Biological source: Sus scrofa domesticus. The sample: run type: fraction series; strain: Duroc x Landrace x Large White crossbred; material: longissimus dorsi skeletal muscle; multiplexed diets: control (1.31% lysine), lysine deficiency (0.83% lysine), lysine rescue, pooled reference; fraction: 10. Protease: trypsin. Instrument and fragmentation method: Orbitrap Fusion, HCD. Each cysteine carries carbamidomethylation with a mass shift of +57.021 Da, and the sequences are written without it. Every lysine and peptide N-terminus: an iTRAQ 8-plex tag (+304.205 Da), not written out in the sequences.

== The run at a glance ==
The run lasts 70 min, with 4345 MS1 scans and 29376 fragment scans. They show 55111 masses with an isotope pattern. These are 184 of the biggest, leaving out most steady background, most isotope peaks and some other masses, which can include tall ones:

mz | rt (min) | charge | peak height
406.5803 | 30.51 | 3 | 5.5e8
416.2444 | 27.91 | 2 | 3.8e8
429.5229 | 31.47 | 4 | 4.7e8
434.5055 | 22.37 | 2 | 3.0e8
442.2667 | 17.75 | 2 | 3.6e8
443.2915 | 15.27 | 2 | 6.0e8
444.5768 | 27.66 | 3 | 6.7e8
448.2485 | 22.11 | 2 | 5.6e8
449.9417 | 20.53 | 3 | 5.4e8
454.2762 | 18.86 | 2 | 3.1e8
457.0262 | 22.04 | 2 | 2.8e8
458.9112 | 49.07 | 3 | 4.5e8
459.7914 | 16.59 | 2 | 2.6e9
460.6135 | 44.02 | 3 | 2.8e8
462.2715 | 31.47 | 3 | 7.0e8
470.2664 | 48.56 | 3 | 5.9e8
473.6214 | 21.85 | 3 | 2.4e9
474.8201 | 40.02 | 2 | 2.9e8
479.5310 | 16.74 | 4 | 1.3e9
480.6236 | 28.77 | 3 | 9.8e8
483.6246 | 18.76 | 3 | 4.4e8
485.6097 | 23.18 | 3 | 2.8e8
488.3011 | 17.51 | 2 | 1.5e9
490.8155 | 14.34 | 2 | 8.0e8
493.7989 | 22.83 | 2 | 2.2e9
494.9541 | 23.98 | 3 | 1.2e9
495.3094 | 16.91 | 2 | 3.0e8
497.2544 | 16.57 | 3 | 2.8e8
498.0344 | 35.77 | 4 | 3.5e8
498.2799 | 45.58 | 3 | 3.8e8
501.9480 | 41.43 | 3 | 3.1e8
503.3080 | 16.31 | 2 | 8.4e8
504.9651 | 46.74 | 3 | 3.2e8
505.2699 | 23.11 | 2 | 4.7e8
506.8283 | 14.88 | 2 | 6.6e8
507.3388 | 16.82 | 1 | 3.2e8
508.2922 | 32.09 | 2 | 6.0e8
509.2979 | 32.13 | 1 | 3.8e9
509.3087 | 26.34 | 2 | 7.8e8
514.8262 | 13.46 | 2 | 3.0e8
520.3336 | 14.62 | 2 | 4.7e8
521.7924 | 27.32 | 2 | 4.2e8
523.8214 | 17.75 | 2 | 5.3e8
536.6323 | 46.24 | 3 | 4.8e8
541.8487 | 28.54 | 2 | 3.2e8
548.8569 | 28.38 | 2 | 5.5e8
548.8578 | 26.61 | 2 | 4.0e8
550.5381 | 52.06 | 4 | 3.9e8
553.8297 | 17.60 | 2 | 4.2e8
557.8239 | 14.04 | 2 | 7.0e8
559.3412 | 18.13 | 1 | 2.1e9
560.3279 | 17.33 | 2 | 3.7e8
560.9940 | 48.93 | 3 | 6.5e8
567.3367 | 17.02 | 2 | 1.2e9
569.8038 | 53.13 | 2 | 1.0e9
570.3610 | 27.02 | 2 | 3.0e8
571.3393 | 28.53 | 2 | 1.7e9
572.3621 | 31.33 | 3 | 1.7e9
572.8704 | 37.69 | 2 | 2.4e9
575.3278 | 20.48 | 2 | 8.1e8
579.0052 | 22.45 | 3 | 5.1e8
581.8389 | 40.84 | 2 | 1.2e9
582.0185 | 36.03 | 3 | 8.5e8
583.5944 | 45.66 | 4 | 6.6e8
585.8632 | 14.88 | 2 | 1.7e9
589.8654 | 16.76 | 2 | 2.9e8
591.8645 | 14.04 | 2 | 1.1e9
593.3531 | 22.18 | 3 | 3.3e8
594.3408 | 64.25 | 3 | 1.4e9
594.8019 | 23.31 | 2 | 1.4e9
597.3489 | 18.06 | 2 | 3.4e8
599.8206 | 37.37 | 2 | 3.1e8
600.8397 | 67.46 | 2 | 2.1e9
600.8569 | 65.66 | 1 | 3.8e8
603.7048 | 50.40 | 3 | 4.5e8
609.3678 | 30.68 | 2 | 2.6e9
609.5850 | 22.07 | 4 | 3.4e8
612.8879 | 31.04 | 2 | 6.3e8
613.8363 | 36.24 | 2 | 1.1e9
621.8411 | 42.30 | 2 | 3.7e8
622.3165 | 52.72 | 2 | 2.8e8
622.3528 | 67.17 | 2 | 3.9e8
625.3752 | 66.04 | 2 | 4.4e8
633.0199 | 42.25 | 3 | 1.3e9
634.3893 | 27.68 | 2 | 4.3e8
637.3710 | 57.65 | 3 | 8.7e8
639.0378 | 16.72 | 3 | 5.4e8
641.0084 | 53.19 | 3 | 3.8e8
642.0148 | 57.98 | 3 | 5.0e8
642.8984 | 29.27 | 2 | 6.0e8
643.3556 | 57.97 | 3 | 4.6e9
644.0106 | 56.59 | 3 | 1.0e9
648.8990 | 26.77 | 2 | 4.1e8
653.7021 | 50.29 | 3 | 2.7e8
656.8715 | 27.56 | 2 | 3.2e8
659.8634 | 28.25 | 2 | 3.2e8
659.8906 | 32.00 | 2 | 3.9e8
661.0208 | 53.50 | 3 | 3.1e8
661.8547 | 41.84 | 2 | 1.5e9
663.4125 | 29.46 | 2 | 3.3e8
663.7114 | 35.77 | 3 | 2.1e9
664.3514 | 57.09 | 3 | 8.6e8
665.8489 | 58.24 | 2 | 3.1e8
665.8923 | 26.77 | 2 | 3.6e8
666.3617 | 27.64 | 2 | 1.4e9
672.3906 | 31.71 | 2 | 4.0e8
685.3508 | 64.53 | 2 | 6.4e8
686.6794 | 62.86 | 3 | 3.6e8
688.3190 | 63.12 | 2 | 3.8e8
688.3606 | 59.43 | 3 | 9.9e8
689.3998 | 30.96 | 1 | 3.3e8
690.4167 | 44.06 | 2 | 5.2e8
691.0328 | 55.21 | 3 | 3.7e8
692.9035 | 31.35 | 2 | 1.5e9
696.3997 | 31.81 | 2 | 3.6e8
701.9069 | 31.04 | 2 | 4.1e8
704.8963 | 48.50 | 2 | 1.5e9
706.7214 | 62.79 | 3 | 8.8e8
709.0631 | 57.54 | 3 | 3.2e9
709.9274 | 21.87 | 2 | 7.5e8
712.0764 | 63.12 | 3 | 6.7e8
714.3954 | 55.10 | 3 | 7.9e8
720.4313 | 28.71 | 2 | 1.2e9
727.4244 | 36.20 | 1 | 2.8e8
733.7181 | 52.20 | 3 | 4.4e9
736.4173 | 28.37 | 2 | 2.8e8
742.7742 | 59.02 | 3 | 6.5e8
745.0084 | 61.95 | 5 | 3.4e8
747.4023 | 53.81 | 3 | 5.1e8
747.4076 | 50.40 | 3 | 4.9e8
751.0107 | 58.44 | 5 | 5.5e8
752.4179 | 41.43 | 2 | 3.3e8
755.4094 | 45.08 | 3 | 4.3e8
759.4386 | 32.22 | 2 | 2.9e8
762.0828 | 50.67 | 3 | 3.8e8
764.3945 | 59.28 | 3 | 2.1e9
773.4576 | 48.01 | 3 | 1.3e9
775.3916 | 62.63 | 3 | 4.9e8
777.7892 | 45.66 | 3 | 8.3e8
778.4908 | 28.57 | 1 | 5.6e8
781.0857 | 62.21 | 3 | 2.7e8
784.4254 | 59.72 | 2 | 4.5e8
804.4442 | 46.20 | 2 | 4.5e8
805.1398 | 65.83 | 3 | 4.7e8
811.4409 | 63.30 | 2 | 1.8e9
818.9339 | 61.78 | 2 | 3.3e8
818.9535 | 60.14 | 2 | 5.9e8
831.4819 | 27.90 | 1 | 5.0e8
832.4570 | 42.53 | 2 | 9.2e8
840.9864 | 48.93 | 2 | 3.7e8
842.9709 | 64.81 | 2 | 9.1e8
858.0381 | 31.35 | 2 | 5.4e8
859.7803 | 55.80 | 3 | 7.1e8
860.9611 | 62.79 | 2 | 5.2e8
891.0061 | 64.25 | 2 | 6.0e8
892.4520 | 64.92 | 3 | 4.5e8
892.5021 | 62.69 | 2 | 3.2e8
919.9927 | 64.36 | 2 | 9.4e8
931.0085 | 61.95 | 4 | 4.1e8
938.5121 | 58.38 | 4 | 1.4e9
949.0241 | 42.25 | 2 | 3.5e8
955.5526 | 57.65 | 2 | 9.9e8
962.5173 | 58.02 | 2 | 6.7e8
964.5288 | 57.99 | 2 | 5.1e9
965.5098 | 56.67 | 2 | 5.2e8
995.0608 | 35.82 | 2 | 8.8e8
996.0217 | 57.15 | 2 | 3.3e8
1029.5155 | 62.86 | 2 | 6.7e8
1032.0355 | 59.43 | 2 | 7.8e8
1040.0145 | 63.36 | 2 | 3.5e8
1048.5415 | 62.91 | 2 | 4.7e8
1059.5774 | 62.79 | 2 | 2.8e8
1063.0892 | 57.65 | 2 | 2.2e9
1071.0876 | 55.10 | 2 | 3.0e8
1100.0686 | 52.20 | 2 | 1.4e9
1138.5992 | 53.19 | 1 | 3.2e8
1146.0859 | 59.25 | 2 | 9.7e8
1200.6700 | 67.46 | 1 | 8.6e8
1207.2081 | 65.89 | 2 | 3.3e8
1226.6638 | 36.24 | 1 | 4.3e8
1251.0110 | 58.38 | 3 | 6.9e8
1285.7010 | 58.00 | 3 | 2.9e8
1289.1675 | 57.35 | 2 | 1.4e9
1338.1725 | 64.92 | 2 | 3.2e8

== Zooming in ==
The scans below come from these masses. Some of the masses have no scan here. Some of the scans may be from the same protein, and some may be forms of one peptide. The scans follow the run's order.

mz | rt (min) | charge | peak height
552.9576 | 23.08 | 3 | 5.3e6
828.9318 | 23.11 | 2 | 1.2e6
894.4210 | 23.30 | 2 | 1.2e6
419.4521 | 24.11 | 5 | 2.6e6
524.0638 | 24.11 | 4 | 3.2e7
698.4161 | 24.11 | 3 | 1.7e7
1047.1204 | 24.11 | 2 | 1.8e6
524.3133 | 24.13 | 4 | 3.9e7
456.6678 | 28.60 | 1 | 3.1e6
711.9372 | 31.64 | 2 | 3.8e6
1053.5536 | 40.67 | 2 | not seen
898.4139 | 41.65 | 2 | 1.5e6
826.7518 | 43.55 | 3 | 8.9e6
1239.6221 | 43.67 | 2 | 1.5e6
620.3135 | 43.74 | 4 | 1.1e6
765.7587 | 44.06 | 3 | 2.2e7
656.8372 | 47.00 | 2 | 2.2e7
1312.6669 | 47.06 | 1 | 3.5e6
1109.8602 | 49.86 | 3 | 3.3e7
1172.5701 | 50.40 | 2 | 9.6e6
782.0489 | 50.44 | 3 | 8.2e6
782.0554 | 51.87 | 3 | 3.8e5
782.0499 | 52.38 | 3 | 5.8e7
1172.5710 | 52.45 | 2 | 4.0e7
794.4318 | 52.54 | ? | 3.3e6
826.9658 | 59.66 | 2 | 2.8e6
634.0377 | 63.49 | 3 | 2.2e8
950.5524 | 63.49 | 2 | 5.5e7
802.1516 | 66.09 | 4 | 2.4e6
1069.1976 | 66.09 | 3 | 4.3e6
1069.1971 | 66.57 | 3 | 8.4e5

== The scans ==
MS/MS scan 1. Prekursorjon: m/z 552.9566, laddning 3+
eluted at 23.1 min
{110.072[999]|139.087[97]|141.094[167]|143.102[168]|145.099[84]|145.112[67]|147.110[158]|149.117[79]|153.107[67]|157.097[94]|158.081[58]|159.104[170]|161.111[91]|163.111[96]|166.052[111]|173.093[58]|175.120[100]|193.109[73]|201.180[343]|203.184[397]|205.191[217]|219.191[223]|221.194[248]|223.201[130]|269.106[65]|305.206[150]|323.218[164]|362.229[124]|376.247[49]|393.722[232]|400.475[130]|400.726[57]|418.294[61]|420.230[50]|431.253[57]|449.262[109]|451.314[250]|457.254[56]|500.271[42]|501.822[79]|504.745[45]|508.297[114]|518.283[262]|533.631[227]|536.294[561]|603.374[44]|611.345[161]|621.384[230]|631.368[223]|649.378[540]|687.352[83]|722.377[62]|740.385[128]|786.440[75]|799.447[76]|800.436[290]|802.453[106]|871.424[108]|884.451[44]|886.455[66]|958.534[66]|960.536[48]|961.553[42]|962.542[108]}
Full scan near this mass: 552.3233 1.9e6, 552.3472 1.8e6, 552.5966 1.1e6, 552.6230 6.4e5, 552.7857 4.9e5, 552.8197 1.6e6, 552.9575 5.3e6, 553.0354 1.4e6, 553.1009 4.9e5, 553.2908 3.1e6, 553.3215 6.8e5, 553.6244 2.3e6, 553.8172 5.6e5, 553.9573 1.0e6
Peptide call: GSSIHMECK
Match confidence: 99%
Ions assigned: y1 at 451.314, y2 at 611.345, y3 at 740.385, y4 at 871.424, y5++ at 504.745, b1 at 362.229, b2 at 449.262, b3 at 536.294, b4 at 649.378, b5 at 786.440, b5++ at 393.722, y3-H2O at 722.377, b2-H2O at 431.253, b3-H2O at 518.283, b4-H2O at 631.368, a3 at 508.297, a4 at 621.384, int. HM at 269.106, imm. H at 110.072

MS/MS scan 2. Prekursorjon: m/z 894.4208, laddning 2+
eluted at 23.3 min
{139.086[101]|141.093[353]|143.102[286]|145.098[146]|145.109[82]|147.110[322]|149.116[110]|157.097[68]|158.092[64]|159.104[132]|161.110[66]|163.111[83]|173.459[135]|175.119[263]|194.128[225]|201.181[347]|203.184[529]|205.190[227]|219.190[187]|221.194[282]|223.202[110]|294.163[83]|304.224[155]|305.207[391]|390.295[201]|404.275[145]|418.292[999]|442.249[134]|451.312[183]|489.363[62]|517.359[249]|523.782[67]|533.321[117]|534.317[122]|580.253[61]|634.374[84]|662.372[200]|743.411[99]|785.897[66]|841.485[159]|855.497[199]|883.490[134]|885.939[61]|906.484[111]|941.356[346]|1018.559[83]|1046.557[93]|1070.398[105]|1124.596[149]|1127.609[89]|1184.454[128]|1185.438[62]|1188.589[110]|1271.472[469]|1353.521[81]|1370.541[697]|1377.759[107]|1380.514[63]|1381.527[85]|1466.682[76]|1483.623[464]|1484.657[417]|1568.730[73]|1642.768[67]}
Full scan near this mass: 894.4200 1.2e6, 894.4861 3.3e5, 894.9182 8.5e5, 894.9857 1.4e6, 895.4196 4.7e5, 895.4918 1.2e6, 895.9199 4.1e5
Peptide call: IVSNEGGSCSCSAR
Match confidence: 99%
Ions assigned: y1 at 175.119, y5 at 580.253, y9 at 941.356, y10 at 1070.398, y11 at 1184.454, y12 at 1271.472, y13 at 1370.541, b1 at 418.292, b2 at 517.359, y1-NH3 at 158.092, y13-NH3 at 1353.521, a1 at 390.295, a2 at 489.363

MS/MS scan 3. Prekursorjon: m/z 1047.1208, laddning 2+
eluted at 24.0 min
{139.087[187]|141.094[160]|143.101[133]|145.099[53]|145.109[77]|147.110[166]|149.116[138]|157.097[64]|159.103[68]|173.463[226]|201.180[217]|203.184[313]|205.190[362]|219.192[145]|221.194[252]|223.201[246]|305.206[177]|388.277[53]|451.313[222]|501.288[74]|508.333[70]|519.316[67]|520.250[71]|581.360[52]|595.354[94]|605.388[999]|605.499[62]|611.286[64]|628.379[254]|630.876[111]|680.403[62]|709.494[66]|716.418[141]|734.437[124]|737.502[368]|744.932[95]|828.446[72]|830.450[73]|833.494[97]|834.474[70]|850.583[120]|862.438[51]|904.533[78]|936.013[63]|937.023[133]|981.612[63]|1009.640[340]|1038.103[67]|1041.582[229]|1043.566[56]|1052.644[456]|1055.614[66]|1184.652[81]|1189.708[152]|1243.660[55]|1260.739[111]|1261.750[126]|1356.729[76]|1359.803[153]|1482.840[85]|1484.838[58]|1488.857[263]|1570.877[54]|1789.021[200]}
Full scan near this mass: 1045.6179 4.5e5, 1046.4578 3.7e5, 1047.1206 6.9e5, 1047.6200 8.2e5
Peptide call: KLSDHAVEPGK
Match confidence: 99%
Ions assigned: y1 at 451.313, y2 at 508.333, y3 at 605.388, y4 at 734.437, y5 at 833.494, y6 at 904.533, y7 at 1041.582, y9 at 1243.660, y10 at 1356.729, b1 at 737.502, b2 at 850.583, b4 at 1052.644, b5 at 1189.708, b5++ at 595.354, b6 at 1260.739, b6++ at 630.876, b7 at 1359.803, b7++ at 680.403, b8 at 1488.857, b8++ at 744.932, y4-H2O at 716.418, parent-H2O++ at 1038.103, b6 isotope at 1261.750

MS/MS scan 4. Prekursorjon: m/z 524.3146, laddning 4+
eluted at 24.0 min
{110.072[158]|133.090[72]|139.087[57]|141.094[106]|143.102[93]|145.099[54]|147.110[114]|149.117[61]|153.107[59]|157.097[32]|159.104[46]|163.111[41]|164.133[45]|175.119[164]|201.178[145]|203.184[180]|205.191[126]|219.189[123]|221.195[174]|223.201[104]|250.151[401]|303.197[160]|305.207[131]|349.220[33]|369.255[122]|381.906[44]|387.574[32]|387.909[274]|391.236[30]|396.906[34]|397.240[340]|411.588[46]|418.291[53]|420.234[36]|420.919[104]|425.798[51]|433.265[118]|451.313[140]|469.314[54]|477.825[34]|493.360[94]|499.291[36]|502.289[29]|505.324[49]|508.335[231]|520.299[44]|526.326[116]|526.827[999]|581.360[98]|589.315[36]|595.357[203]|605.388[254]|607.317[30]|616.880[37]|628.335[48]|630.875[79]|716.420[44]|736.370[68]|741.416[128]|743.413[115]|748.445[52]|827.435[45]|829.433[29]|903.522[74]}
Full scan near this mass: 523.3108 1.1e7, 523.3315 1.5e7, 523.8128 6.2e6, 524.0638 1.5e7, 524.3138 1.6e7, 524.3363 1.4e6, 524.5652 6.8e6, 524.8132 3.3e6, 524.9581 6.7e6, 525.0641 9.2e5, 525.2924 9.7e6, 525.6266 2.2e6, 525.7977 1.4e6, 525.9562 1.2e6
Peptide call: KLSDHAVEPGK selected as M+1
Match confidence: 99%
Ions assigned: y1 at 451.313, y2 at 508.335, y3 at 605.388, y3++ at 303.197, b1++ at 369.255, b2++ at 425.798, b3++ at 469.314, b4++ at 526.827, b5++ at 595.357, b5+++ at 397.240, b6++ at 630.875, b6+++ at 420.919, y4-H2O at 716.420, imm. H at 110.072

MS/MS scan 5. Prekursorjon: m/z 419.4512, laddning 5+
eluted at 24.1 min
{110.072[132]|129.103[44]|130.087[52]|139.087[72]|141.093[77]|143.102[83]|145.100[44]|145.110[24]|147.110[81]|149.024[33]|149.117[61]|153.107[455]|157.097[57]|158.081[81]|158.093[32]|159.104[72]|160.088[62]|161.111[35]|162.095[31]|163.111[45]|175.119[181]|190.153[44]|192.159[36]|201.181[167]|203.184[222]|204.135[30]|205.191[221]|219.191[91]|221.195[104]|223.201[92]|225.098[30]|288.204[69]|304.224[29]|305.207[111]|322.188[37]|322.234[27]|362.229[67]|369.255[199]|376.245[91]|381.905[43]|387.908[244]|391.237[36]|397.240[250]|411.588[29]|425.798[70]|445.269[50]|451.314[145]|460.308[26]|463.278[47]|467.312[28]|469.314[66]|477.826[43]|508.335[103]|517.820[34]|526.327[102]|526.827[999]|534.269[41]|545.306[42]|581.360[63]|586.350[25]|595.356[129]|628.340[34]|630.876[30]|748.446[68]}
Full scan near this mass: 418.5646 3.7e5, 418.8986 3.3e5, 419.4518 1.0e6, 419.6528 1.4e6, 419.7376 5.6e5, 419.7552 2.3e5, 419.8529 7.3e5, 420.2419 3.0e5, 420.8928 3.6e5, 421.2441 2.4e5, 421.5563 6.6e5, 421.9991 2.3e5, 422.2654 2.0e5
The same neutral mass as scan 3, in a different charge state and at about the same time. The peaks in common include that scan's b5++, b6++, y1 and y2.
Peptide call: KLSDHAVEPGK
Match confidence: 99%
Ions assigned: y1 at 451.314, y2 at 508.335, b1++ at 369.255, b2++ at 425.798, b3++ at 469.314, b4++ at 526.827, b5++ at 595.356, b5+++ at 397.240, b6++ at 630.876, b3-H2O++ at 460.308, b4-H2O++ at 517.820, b5-H2O++ at 586.350, imm. H at 110.072

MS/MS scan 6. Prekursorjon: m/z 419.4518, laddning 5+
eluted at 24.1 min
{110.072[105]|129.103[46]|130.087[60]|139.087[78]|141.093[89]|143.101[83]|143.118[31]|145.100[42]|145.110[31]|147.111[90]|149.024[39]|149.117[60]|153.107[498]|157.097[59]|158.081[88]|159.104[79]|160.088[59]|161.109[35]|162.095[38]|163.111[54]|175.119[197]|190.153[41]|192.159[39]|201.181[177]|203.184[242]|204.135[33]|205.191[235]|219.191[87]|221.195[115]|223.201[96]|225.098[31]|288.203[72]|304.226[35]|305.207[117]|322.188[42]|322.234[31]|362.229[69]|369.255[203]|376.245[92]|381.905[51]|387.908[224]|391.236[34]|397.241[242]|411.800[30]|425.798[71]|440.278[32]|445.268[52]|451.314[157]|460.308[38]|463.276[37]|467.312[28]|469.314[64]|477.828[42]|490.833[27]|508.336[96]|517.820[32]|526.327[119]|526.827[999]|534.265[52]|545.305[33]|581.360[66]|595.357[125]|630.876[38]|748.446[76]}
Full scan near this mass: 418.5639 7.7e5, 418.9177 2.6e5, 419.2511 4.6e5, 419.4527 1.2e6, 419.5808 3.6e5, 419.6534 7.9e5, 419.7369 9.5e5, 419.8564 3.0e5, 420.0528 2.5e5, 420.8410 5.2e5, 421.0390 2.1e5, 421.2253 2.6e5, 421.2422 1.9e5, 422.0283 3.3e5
Same precursor as scan 5 and at about the same time. Shared peaks include that scan's b2++, b3++, b4++, b5++, b5+++, b6++, y1 and y2.
Peptide call: KLSDHAVEPGK
Match confidence: 99%
Ions assigned: y1 at 451.314, y2 at 508.336, b1++ at 369.255, b2++ at 425.798, b3++ at 469.314, b4++ at 526.827, b5++ at 595.357, b5+++ at 397.241, b6++ at 630.876, b3-H2O++ at 460.308, b4-H2O++ at 517.820, imm. H at 110.072, cleaved tag at 305.207

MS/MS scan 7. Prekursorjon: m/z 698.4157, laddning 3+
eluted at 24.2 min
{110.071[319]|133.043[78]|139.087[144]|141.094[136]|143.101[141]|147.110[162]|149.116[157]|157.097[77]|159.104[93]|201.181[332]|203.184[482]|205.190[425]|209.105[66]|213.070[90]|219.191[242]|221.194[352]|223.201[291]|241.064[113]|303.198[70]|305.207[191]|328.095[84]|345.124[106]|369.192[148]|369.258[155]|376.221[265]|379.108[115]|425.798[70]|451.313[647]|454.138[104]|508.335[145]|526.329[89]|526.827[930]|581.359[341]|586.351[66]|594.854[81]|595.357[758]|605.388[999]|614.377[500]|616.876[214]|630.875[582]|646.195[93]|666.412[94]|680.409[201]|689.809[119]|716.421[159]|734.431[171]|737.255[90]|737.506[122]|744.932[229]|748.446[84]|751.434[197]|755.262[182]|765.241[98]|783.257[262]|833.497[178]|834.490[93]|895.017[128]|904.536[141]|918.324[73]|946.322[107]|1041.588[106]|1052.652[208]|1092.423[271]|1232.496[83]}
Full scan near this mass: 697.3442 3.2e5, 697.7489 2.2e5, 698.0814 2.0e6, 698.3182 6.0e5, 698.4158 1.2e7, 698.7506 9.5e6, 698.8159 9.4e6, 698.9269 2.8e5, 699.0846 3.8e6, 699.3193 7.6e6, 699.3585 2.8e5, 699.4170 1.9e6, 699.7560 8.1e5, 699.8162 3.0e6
Same neutral mass as scan 3, at another charge and at about the same time. Recurring here: scan 3's b8++, y1, y2, y3, y4, y5, y6 and y7.
Peptide call: KLSDHAVEPGK
Match confidence: 99%
Ions assigned: y1 at 451.313, y2 at 508.335, y3 at 605.388, y3++ at 303.198, y4 at 734.431, y5 at 833.497, y6 at 904.536, y7 at 1041.588, b1 at 737.506, b1++ at 369.258, b2++ at 425.798, b4 at 1052.652, b4++ at 526.827, b5++ at 595.357, b6++ at 630.875, b7++ at 680.409, b8++ at 744.932, y4-H2O at 716.421, b5-H2O++ at 586.351, imm. H at 110.071

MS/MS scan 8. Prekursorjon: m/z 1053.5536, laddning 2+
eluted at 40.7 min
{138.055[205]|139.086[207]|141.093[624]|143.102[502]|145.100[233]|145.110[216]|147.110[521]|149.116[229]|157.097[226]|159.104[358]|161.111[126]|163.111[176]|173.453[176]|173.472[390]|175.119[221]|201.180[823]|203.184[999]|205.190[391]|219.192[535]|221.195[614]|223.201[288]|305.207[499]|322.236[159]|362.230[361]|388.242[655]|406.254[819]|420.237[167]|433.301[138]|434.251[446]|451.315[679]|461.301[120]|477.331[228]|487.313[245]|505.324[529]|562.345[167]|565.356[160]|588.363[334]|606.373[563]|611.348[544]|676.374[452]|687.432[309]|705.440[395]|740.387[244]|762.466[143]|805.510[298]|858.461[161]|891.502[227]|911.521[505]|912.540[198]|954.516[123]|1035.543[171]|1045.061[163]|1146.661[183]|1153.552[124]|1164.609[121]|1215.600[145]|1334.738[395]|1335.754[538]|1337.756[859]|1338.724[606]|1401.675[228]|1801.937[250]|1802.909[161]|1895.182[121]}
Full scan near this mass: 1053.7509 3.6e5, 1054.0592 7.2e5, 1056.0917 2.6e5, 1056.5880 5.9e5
Peptide call: TVTVGETCTLECK
Match confidence: 99%
Ions assigned: y1 at 451.315, y2 at 611.348, y3 at 740.387, y5 at 954.516, y7 at 1215.600, y9 at 1401.675, b1 at 406.254, b2 at 505.324, b3 at 606.373, b4 at 705.440, b5 at 762.466, b6 at 891.502, b2-H2O at 487.313, b3-H2O at 588.363, b4-H2O at 687.432, a2 at 477.331

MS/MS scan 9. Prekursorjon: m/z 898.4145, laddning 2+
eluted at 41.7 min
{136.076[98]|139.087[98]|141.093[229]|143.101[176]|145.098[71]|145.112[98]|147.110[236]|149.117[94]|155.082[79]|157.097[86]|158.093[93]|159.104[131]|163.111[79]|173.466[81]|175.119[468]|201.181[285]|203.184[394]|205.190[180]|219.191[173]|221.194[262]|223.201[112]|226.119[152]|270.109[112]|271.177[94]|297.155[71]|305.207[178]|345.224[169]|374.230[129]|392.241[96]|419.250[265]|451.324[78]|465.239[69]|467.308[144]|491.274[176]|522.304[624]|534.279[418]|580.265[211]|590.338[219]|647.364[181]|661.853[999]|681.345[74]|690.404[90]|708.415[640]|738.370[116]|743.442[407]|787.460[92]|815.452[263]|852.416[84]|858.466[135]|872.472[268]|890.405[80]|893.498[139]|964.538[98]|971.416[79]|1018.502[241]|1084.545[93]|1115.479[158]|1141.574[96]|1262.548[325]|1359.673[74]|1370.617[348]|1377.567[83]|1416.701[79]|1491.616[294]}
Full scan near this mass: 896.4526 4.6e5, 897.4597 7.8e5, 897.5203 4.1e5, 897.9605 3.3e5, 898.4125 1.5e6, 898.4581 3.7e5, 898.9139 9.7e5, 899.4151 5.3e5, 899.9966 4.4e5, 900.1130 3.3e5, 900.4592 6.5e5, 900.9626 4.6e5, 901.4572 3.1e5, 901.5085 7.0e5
Peptide call: NDFGSSSCDAYLR
Match confidence: 99%
Ions assigned: y1 at 175.119, y4 at 522.304, y8 at 971.416, y10 at 1115.479, y11 at 1262.548, y12 at 1377.567, b1 at 419.250, b2 at 534.279, b3 at 681.345, b4 at 738.370, y1-NH3 at 158.093, y2-NH3 at 271.177, b11-NH3 at 1491.616, imm. Y at 136.076

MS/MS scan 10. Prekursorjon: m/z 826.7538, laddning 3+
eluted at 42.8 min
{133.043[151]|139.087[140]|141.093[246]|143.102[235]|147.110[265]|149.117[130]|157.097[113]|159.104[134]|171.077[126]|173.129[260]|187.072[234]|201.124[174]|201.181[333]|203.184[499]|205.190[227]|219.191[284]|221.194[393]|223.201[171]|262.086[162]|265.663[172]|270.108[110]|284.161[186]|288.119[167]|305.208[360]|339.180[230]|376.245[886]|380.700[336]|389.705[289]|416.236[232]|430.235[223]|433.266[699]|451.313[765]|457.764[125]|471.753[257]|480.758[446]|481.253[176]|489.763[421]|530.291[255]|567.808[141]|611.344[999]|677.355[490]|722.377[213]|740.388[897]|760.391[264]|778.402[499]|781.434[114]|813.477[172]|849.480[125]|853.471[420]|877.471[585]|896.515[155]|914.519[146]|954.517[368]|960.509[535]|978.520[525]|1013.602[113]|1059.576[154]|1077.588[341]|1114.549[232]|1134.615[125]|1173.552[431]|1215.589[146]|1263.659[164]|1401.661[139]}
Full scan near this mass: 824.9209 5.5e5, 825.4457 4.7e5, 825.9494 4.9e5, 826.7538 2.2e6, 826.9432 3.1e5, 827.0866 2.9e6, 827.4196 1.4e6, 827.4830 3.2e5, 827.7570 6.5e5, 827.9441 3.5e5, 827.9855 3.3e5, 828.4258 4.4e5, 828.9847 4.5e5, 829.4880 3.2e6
Against scan 8, this peptide measures about 372.15 Da heavier. The peaks in common include scan 8's y1, y2, y3, y5, y7 and y9. Moved by the same mass: scan 8's b1 to 778.402 (b5 here), b2 to 877.471 (b6 here), b3 to 978.520 (b7 here), b4 to 1077.588 (b8 here), b5 to 1134.615 (b9 here).
Peptide call: AGPM[+15.9949]TVTVGETCTLECK
Match confidence: 99%
Ions assigned: y1 at 451.313, y2 at 611.344, y3 at 740.388, y4 at 853.471, y5 at 954.517, y6 at 1114.549, y7 at 1215.589, y9 at 1401.661, b1 at 376.245, b2 at 433.266, b4 at 677.355, b5 at 778.402, b6 at 877.471, b7 at 978.520, b8 at 1077.588, b9 at 1134.615, b10 at 1263.659, y3-H2O at 722.377, b5-H2O at 760.391, b6-CH4SO at 813.477, b7-CH4SO at 914.519, b7-H2O at 960.509, b8-H2O at 1059.576, a6 at 849.480, int. VG at 157.097, int. TV-CO at 173.129, int. GE at 187.072, int. TV at 201.124, int. TC at 262.086, int. GET-H2O at 270.108, int. GET at 288.119, imm. C(cam) at 133.043

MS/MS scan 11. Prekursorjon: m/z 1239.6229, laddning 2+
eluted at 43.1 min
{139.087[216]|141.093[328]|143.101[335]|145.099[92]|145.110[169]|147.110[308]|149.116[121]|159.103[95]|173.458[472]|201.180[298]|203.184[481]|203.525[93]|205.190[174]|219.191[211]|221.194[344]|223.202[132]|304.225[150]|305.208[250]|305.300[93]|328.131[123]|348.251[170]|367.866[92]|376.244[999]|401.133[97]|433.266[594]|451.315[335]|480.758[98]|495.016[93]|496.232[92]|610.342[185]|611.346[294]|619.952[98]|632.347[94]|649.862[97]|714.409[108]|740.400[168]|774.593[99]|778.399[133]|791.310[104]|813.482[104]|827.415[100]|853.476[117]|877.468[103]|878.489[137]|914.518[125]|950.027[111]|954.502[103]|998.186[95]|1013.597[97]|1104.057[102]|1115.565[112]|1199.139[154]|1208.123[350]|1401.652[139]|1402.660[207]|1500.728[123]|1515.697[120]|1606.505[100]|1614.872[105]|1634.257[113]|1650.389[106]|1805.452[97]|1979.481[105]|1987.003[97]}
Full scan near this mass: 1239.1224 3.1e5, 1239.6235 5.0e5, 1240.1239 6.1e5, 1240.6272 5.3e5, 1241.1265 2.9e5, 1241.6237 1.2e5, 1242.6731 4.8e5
Same neutral mass as scan 10, at another charge and at about the same time. Recurring here: scan 10's b5, b6, y1, y2, y3, y4, y5 and y9.
Peptide call: AGPM[+15.9949]TVTVGETCTLECK
Match confidence: 99%
Ions assigned: y1 at 451.315, y2 at 611.346, y3 at 740.400, y4 at 853.476, y5 at 954.502, y9 at 1401.652, y10 at 1500.728, b1 at 376.244, b2 at 433.266, b5 at 778.399, b6 at 877.468, b7-CH4SO at 914.518, a1 at 348.251, cleaved tag at 305.208, y9 isotope at 1402.660

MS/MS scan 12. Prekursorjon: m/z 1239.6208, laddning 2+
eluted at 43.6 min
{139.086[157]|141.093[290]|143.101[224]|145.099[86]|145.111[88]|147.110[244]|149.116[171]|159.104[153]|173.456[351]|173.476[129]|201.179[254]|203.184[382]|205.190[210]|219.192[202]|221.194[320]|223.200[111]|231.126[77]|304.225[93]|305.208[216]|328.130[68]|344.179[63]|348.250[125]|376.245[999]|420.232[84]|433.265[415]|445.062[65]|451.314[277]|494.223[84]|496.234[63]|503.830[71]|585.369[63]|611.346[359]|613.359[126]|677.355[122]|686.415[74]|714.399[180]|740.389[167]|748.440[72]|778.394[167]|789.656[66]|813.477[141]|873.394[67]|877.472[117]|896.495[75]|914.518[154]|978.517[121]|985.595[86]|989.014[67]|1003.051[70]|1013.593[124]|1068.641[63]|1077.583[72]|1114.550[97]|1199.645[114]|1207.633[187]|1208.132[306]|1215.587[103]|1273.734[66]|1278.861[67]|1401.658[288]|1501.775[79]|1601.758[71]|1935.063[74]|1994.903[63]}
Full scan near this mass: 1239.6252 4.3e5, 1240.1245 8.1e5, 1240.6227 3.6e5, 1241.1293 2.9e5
Same precursor as scan 11 and at about the same time. Recurring here: scan 11's b1, b2, b5, b6, y1, y2, y3 and y9.
Peptide call: AGPM[+15.9949]TVTVGETCTLECK
Match confidence: 99%
Ions assigned: y1 at 451.314, y2 at 611.346, y3 at 740.389, y6 at 1114.550, y7 at 1215.587, y9 at 1401.658, y11 at 1601.758, b1 at 376.245, b2 at 433.265, b4 at 677.355, b5 at 778.394, b6 at 877.472, b7 at 978.517, b8 at 1077.583, b4-CH4SO at 613.359, b5-CH4SO at 714.399, b6-CH4SO at 813.477, b7-CH4SO at 914.518, b10-CH4SO at 1199.645, a1 at 348.250, int. TLE at 344.179, cleaved tag at 305.208

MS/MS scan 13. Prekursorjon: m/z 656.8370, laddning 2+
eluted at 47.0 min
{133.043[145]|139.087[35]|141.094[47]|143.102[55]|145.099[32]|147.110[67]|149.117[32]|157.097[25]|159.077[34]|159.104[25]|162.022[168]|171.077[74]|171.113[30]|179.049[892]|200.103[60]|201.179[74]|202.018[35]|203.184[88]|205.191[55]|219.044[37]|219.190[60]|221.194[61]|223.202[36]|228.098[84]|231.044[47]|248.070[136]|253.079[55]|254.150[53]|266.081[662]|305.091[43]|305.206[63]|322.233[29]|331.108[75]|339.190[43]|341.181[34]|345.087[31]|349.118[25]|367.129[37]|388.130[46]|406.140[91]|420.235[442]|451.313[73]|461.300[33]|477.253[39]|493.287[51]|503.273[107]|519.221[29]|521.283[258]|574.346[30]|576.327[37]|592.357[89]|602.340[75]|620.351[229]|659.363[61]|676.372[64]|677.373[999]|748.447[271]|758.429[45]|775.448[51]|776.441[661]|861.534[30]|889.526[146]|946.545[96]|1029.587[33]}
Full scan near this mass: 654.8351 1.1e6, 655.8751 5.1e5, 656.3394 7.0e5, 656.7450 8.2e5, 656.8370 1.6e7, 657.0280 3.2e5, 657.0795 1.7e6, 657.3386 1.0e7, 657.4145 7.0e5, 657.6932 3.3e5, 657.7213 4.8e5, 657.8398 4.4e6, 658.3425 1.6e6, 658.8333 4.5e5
Peptide call: DTVGVLGTSC
Match confidence: 99%
Ions assigned: y1 at 179.049, y2 at 266.081, y3 at 367.129, b1 at 420.235, b2 at 521.283, b3 at 620.351, b4 at 677.373, b5 at 776.441, b6 at 889.526, b7 at 946.545, y2-H2O at 248.070, y3-H2O at 349.118, y4-H2O at 406.140, y5-H2O at 519.221, b2-H2O at 503.273, b3-H2O at 602.340, b4-H2O at 659.363, b5-H2O at 758.429, b8-H2O at 1029.587, a2 at 493.287, a3 at 592.357, a5 at 748.447, a6 at 861.534, int. VG at 157.097, int. LG at 171.113, imm. C(cam) at 133.043

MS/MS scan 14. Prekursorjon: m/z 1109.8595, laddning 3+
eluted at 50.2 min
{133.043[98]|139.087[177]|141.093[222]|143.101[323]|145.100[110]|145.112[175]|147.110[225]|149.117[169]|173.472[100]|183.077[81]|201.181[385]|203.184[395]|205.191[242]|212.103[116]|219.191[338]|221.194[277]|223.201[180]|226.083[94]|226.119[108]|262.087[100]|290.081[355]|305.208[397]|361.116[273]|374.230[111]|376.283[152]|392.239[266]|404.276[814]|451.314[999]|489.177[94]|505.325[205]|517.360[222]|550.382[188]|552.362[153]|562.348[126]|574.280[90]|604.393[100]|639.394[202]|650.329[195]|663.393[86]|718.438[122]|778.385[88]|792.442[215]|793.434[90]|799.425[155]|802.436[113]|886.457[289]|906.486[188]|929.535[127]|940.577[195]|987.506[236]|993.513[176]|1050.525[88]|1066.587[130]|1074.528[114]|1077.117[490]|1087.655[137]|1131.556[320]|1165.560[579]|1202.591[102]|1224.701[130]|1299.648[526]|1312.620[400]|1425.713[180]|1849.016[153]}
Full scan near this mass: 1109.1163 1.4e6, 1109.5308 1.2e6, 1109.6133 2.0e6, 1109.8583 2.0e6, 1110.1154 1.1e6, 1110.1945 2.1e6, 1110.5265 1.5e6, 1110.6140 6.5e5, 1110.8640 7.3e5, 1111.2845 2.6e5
Peptide call: SLGTEDSGDFICEAQNPAGSTSCSTK
Match confidence: 99%
Ions assigned: y1 at 451.314, y2 at 552.362, y3 at 639.394, y4 at 799.425, y5 at 886.457, y6 at 987.506, y7 at 1074.528, y8 at 1131.556, y9 at 1202.591, y10 at 1299.648, y10++ at 650.329, b1 at 392.239, b2 at 505.325, b3 at 562.348, b4 at 663.393, b5 at 792.442, int. PAG at 226.119, int. CEA at 361.116, int. CEAQ at 489.177, imm. C(cam) at 133.043

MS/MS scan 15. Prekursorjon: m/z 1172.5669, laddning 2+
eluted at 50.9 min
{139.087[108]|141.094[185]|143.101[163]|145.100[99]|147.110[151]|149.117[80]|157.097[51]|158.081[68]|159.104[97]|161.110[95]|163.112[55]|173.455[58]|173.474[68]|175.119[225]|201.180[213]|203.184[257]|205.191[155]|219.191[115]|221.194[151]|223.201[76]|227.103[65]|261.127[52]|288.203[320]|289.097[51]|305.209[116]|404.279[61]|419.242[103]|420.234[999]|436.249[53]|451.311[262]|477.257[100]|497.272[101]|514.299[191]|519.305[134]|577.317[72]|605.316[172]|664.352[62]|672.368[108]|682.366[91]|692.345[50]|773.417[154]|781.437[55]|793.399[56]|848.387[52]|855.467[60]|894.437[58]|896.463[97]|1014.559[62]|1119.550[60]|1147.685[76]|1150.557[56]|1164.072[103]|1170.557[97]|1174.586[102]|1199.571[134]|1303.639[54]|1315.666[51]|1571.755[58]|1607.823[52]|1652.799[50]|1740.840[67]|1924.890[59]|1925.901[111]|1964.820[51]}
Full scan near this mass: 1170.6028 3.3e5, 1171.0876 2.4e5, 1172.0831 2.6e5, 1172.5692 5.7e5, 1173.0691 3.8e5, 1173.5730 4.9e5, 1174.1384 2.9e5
Peptide call: N[+0.9840]GQSTTFECQITGTPEIR
Match confidence: 99%
Ions assigned: y1 at 175.119, y2 at 288.203, y4 at 514.299, y6 at 672.368, y7 at 773.417, y9 at 1014.559, y10 at 1174.586, y11 at 1303.639, y14 at 1652.799, y17 at 1924.890, b1 at 420.234, b2 at 477.257, b3 at 605.316, b4 at 692.345, b5 at 793.399, b6 at 894.437, b8 at 1170.557, b11 at 1571.755, y4-NH3 at 497.272, a3 at 577.317, parent-NH3++ at 1164.072, int. PE at 227.103, int. CQ at 289.097, y17 isotope at 1925.901

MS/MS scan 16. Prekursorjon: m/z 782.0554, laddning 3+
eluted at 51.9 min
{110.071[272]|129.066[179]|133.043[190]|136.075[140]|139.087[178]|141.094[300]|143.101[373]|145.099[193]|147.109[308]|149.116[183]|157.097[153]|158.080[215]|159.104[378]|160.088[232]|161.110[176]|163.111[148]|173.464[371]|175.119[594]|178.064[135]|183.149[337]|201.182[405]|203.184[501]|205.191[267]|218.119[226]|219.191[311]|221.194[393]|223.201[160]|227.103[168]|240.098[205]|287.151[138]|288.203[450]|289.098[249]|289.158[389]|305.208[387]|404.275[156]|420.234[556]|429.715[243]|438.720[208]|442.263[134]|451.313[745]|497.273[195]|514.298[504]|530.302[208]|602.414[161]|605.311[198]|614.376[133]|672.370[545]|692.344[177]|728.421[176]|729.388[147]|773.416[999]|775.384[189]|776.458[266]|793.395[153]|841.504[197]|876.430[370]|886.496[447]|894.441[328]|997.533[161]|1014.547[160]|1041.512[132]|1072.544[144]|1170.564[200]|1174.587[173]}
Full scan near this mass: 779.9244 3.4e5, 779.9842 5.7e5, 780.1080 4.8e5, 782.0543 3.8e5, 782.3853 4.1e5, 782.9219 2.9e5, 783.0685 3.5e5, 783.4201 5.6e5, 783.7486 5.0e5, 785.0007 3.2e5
The same neutral mass as scan 15, at another charge. Recurring here: scan 15's b8, y1, y2, y4, y6, y7, y9 and y10.
Peptide call: N[+0.9840]GQSTTFECQITGTPEIR
Match confidence: 90%
Ions assigned: y1 at 175.119, y2 at 288.203, y4 at 514.298, y6 at 672.370, y7 at 773.416, y8 at 886.496, y9 at 1014.547, y10 at 1174.587, b1 at 420.234, b3 at 605.311, b4 at 692.344, b5 at 793.395, b6 at 894.441, b7 at 1041.512, b8 at 1170.564, y4-NH3 at 497.273, y9-NH3 at 997.533, b5-H2O at 775.384, b6-H2O at 876.430, imm. C(cam) at 133.043

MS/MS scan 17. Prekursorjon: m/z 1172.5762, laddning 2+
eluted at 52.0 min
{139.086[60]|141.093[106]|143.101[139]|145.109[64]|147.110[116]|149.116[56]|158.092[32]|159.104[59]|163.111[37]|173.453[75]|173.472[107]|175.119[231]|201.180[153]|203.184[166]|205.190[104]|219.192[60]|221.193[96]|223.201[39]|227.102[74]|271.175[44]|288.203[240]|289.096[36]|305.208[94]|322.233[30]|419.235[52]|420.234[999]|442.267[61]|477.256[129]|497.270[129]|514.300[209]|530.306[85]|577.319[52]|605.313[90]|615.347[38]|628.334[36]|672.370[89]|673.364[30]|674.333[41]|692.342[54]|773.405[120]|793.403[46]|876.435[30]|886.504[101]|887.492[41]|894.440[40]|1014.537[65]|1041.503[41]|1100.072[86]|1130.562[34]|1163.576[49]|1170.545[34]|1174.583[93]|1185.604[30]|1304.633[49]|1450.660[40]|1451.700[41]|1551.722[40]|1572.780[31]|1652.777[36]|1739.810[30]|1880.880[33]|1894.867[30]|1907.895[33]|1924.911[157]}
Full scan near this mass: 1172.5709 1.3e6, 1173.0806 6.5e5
The same neutral mass as scan 16, at another charge and at about the same time. The peaks in common include that scan's y1, y2, y4, y6, y7, y8, y9 and y10.
Peptide call: N[+0.9840]GQSTTFECQITGTPEIR
Match confidence: 99%
Ions assigned: y1 at 175.119, y2 at 288.203, y4 at 514.300, y5 at 615.347, y6 at 672.370, y7 at 773.405, y8 at 886.504, y9 at 1014.537, y10 at 1174.583, y12 at 1450.660, y13 at 1551.722, y14 at 1652.777, y15 at 1739.810, y17 at 1924.911, b1 at 420.234, b2 at 477.256, b3 at 605.313, b4 at 692.342, b5 at 793.403, b6 at 894.440, b7 at 1041.503, b8 at 1170.545, y1-NH3 at 158.092, y2-NH3 at 271.175, y4-NH3 at 497.270, y17-NH3 at 1907.895, b4-H2O at 674.333, b6-H2O at 876.435, a3 at 577.319, parent-H2O++ at 1163.576, int. PE at 227.102, int. CQ at 289.096, cleaved tag at 305.208

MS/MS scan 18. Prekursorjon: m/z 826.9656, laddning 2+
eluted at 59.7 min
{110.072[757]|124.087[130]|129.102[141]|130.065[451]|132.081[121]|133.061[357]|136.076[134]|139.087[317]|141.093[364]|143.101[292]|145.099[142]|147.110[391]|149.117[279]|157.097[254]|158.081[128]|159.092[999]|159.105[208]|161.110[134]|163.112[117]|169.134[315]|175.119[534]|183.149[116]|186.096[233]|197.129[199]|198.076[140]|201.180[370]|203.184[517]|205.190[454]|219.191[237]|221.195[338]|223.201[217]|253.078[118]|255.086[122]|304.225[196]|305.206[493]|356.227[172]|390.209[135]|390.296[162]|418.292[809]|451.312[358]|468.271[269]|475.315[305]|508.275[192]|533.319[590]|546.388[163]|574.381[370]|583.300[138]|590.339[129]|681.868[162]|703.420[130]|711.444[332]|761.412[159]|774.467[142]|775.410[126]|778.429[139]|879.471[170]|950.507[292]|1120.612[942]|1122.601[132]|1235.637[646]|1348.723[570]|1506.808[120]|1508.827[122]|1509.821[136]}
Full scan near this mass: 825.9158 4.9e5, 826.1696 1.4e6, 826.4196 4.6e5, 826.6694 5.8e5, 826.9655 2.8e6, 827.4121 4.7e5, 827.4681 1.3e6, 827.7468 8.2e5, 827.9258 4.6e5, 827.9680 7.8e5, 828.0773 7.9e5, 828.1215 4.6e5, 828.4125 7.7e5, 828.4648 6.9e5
Peptide call: IDGLATFQISGAR
Match confidence: 99%
Ions assigned: y1 at 175.119, y4 at 390.209, y7 at 778.429, y8 at 879.471, y9 at 950.507, y11 at 1120.612, y12 at 1235.637, b1 at 418.292, b2 at 533.319, b3 at 590.339, b4 at 703.420, b5 at 774.467, a1 at 390.296

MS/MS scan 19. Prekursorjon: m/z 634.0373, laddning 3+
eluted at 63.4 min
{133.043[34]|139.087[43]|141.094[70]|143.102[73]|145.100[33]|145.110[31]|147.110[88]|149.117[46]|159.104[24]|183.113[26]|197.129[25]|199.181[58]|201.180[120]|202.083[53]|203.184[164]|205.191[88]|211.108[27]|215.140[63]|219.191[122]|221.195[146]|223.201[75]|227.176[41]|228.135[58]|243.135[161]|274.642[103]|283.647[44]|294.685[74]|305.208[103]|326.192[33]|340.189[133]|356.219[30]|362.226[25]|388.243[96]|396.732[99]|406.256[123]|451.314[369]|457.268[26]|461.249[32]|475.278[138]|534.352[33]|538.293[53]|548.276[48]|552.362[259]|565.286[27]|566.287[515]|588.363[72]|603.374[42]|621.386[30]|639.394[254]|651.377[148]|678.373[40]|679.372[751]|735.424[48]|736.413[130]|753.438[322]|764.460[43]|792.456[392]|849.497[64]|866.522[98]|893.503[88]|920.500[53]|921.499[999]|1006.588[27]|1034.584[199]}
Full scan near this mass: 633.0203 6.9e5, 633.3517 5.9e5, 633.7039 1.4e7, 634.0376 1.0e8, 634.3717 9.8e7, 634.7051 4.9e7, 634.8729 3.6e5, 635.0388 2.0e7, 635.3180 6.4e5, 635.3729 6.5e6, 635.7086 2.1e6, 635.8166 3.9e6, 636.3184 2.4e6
Peptide call: TCILEILNSTK
Match confidence: 99%
Ions assigned: y1 at 451.314, y2 at 552.362, y3 at 639.394, y4 at 753.438, y5 at 866.522, b1 at 406.256, b2 at 566.287, b3 at 679.372, b4 at 792.456, b5 at 921.499, b6 at 1034.584, y2-H2O at 534.352, y3-H2O at 621.386, y4-H2O at 735.424, y4-NH3 at 736.413, y5-NH3 at 849.497, b2-H2O at 548.276, a2 at 538.293, a3 at 651.377, a4 at 764.460, a5 at 893.503, a6 at 1006.588, int. IL-CO at 199.181, int. NS at 202.083, int. LE-CO at 215.140, int. IL at 227.176, int. LN at 228.135, int. LE at 243.135, int. ILE at 356.219, imm. C(cam) at 133.043

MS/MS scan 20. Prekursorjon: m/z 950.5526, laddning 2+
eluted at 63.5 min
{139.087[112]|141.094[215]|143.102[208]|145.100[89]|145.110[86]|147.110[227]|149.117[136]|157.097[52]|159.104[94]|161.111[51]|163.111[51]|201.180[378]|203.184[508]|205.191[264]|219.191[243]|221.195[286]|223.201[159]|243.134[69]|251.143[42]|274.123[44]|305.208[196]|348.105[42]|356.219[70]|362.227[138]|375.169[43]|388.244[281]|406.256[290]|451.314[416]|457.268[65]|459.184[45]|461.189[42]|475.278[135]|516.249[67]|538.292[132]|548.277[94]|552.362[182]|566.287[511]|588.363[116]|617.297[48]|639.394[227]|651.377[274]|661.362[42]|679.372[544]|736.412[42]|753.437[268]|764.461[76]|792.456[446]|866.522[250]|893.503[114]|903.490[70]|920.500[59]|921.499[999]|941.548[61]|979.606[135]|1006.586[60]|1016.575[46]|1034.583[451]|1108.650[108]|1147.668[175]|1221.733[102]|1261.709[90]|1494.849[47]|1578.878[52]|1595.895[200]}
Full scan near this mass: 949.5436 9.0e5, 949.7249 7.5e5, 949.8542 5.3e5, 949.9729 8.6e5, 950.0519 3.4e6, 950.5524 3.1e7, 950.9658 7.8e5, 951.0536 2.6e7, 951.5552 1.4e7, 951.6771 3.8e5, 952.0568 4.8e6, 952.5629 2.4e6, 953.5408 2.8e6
The same neutral mass as scan 19, at another charge and at about the same time. Shared peaks include that scan's b4, b5, b6, y1, y2, y3, y4 and y5.
Peptide call: TCILEILNSTK
Match confidence: 99%
Ions assigned: y1 at 451.314, y2 at 552.362, y3 at 639.394, y4 at 753.437, y5 at 866.522, y6 at 979.606, y7 at 1108.650, y8 at 1221.733, y10 at 1494.849, b1 at 406.256, b2 at 566.287, b3 at 679.372, b4 at 792.456, b5 at 921.499, b6 at 1034.583, b7 at 1147.668, b8 at 1261.709, y4-NH3 at 736.412, b2-H2O at 548.277, b3-H2O at 661.362, b5-H2O at 903.490, b6-H2O at 1016.575, a2 at 538.292, a3 at 651.377, a4 at 764.461, a5 at 893.503, a6 at 1006.586, parent-H2O++ at 941.548, int. LE at 243.134, int. CI at 274.123, int. ILE at 356.219, int. CILE at 516.249

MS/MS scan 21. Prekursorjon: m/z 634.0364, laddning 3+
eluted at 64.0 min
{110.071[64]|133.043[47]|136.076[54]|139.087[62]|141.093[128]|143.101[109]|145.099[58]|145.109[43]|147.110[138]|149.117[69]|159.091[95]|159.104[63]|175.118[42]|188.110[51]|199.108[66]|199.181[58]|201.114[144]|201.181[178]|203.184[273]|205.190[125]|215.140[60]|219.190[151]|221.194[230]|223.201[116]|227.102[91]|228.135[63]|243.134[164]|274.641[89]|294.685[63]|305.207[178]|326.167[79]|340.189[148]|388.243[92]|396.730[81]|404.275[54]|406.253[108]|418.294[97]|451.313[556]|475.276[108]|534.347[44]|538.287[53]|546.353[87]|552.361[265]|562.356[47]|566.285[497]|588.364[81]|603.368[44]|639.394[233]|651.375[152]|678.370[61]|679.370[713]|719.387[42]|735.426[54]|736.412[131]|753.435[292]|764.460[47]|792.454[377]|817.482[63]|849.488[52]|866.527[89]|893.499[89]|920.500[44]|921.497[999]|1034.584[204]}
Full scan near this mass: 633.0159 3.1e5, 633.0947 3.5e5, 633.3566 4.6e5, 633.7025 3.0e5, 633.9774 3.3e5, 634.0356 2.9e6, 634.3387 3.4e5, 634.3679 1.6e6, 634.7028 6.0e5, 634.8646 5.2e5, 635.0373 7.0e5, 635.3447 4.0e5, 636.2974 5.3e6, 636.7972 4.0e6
Same precursor as scan 19. Recurring here: that scan's b4, b5, b6, y1, y2, y3, y4 and y5.
Peptide call: TCILEILNSTK
Match confidence: 99%
Ions assigned: y1 at 451.313, y2 at 552.361, y3 at 639.394, y4 at 753.435, y5 at 866.527, b1 at 406.253, b2 at 566.285, b3 at 679.370, b4 at 792.454, b5 at 921.497, b6 at 1034.584, y2-H2O at 534.347, y4-H2O at 735.426, y4-NH3 at 736.412, y5-NH3 at 849.488, a2 at 538.287, a3 at 651.375, a4 at 764.460, a5 at 893.499, int. LN at 228.135, int. LE at 243.134, imm. C(cam) at 133.043

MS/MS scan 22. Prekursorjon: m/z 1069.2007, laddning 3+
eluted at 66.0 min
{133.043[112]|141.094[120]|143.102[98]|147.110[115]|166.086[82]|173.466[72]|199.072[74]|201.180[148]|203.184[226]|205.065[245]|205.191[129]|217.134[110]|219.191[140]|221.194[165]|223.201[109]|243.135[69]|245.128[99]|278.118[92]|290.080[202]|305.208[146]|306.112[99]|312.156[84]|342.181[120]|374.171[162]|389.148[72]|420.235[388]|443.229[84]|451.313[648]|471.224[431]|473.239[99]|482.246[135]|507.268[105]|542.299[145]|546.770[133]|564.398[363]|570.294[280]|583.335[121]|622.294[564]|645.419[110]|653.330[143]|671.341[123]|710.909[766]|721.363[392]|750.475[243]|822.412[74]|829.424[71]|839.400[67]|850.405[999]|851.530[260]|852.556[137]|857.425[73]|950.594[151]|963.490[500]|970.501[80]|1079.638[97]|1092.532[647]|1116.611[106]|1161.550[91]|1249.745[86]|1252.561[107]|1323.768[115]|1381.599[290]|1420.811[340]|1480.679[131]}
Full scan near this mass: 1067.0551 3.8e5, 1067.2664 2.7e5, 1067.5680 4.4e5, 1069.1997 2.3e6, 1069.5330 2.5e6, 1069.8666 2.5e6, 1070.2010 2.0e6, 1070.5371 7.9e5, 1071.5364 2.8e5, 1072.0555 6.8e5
Peptide call: DSDVELECEVM[+15.9949]GTPPFEVTWLK
Match confidence: 99%
Ions assigned: y1 at 451.313, y2 at 564.398, y3 at 750.475, y4 at 851.530, y5 at 950.594, y6 at 1079.638, y8 at 1323.768, y9 at 1420.811, y9++ at 710.909, b1 at 420.235, b2 at 507.268, b3 at 622.294, b4 at 721.363, b5 at 850.405, b6 at 963.490, b7 at 1092.532, b8 at 1252.561, b9 at 1381.599, b10 at 1480.679, a5 at 822.412, int. M[+15.9949]G at 205.065, int. PF-CO at 217.134, int. EL at 243.135, int. PF at 245.128, int. EC at 290.080, int. M[+15.9949]GT at 306.112, int. PPF at 342.181, int. PFE at 374.171, int. CEV at 389.148, int. TPPF at 443.229, int. PPFE at 471.224, int. PFEV at 473.239, int. PPFEV at 570.294, int. PPFEVT at 671.341, imm. C(cam) at 133.043

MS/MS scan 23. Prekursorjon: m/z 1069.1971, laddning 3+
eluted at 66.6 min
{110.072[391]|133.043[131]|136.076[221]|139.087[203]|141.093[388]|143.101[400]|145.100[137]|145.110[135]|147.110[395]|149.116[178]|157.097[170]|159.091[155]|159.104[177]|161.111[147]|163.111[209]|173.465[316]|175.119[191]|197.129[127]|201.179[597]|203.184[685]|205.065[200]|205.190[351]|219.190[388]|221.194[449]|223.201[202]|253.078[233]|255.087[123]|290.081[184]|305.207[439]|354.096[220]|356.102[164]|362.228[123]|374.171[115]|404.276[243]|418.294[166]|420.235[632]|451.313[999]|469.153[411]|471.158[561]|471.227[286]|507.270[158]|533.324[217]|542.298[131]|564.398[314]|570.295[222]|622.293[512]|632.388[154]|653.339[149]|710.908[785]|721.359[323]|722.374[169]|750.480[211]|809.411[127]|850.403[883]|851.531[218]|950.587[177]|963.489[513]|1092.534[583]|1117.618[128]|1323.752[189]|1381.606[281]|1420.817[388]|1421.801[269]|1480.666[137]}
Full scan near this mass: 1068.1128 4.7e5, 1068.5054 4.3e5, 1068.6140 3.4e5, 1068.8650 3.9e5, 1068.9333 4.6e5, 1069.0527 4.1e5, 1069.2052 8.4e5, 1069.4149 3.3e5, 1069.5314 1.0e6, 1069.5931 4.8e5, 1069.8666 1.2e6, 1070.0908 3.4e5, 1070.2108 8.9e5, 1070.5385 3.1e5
The same precursor as scan 22. Recurring here: that scan's y1, y2, y3, y4, y5, y8, y9 and y9++.
Peptide call: DSDVELECEVM[+15.9949]GTPPFEVTWLK
Match confidence: 99%
Ions assigned: y1 at 451.313, y2 at 564.398, y3 at 750.480, y4 at 851.531, y5 at 950.587, y8 at 1323.752, y9 at 1420.817, y9++ at 710.908, b1 at 420.235, b2 at 507.270, b3 at 622.293, b4 at 721.359, b5 at 850.403, b6 at 963.489, b7 at 1092.534, b9 at 1381.606, b10 at 1480.666, int. PFE at 374.171, imm. C(cam) at 133.043, imm. W at 159.091

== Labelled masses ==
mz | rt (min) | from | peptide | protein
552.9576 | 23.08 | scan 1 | GSSIHMECK | Titin (A0A480SN35)
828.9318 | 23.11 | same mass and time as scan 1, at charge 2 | GSSIHMECK | Titin (A0A480SN35)
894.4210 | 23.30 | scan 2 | IVSNEGGSCSCSAR | Titin (A0A480SN35)
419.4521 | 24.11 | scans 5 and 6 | KLSDHAVEPGK | Titin (A0A480SN35)
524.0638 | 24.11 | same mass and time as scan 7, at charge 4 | KLSDHAVEPGK | Titin (A0A480SN35)
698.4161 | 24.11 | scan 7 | KLSDHAVEPGK | Titin (A0A480SN35)
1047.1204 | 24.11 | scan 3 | KLSDHAVEPGK | Titin (A0A480SN35)
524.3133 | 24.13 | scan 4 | KLSDHAVEPGK selected as M+1 | Titin (A0A480SN35)
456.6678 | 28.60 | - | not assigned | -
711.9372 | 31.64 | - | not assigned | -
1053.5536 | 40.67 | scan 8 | TVTVGETCTLECK | Titin (A0A480SN35)
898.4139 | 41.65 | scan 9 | NDFGSSSCDAYLR | Titin (A0A480SN35)
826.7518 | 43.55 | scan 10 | AGPM[+15.9949]TVTVGETCTLECK | Titin (A0A480SN35)
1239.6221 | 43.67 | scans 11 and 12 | AGPM[+15.9949]TVTVGETCTLECK | Titin (A0A480SN35)
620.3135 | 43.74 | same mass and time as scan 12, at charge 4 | AGPM[+15.9949]TVTVGETCTLECK | Titin (A0A480SN35)
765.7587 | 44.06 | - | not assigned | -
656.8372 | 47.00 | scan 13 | DTVGVLGTSC | Titin (A0A480SN35)
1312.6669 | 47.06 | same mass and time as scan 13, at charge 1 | DTVGVLGTSC | Titin (A0A480SN35)
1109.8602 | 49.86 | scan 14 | SLGTEDSGDFICEAQNPAGSTSCSTK | Titin (A0A480SN35)
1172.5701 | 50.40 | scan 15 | N[+0.9840]GQSTTFECQITGTPEIR | Titin (A0A480SN35)
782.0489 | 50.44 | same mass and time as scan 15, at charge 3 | N[+0.9840]GQSTTFECQITGTPEIR | Titin (A0A480SN35)
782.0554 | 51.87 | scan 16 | N[+0.9840]GQSTTFECQITGTPEIR | Titin (A0A480SN35)
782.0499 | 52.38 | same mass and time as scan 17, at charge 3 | N[+0.9840]GQSTTFECQITGTPEIR | Titin (A0A480SN35)
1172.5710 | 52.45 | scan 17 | N[+0.9840]GQSTTFECQITGTPEIR | Titin (A0A480SN35)
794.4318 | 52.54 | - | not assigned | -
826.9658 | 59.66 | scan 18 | IDGLATFQISGAR | Titin (A0A480SN35)
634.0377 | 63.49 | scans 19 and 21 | TCILEILNSTK | Titin (A0A480SN35)
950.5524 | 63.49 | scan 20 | TCILEILNSTK | Titin (A0A480SN35)
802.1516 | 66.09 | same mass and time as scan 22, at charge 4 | DSDVELECEVM[+15.9949]GTPPFEVTWLK | Titin (A0A480SN35)
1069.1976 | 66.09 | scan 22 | DSDVELECEVM[+15.9949]GTPPFEVTWLK | Titin (A0A480SN35)
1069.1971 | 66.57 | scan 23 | DSDVELECEVM[+15.9949]GTPPFEVTWLK | Titin (A0A480SN35)

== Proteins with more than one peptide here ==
- Scans 1, 2, 3, 4, 5, 6, 7, 8, 9, 10, 11, 12, 13, 14, 15, 16, 17, 18, 19, 20, 21, 22 and 23: 12 peptides of Titin (A0A480SN35). These scans cover residues 342-359, 380-392, 436-457, 495-508, 684-696, 718-726, 952-977, 1177-1193, 1275-1284, 1458-1468 and 1507-1517 of its 28113 residues.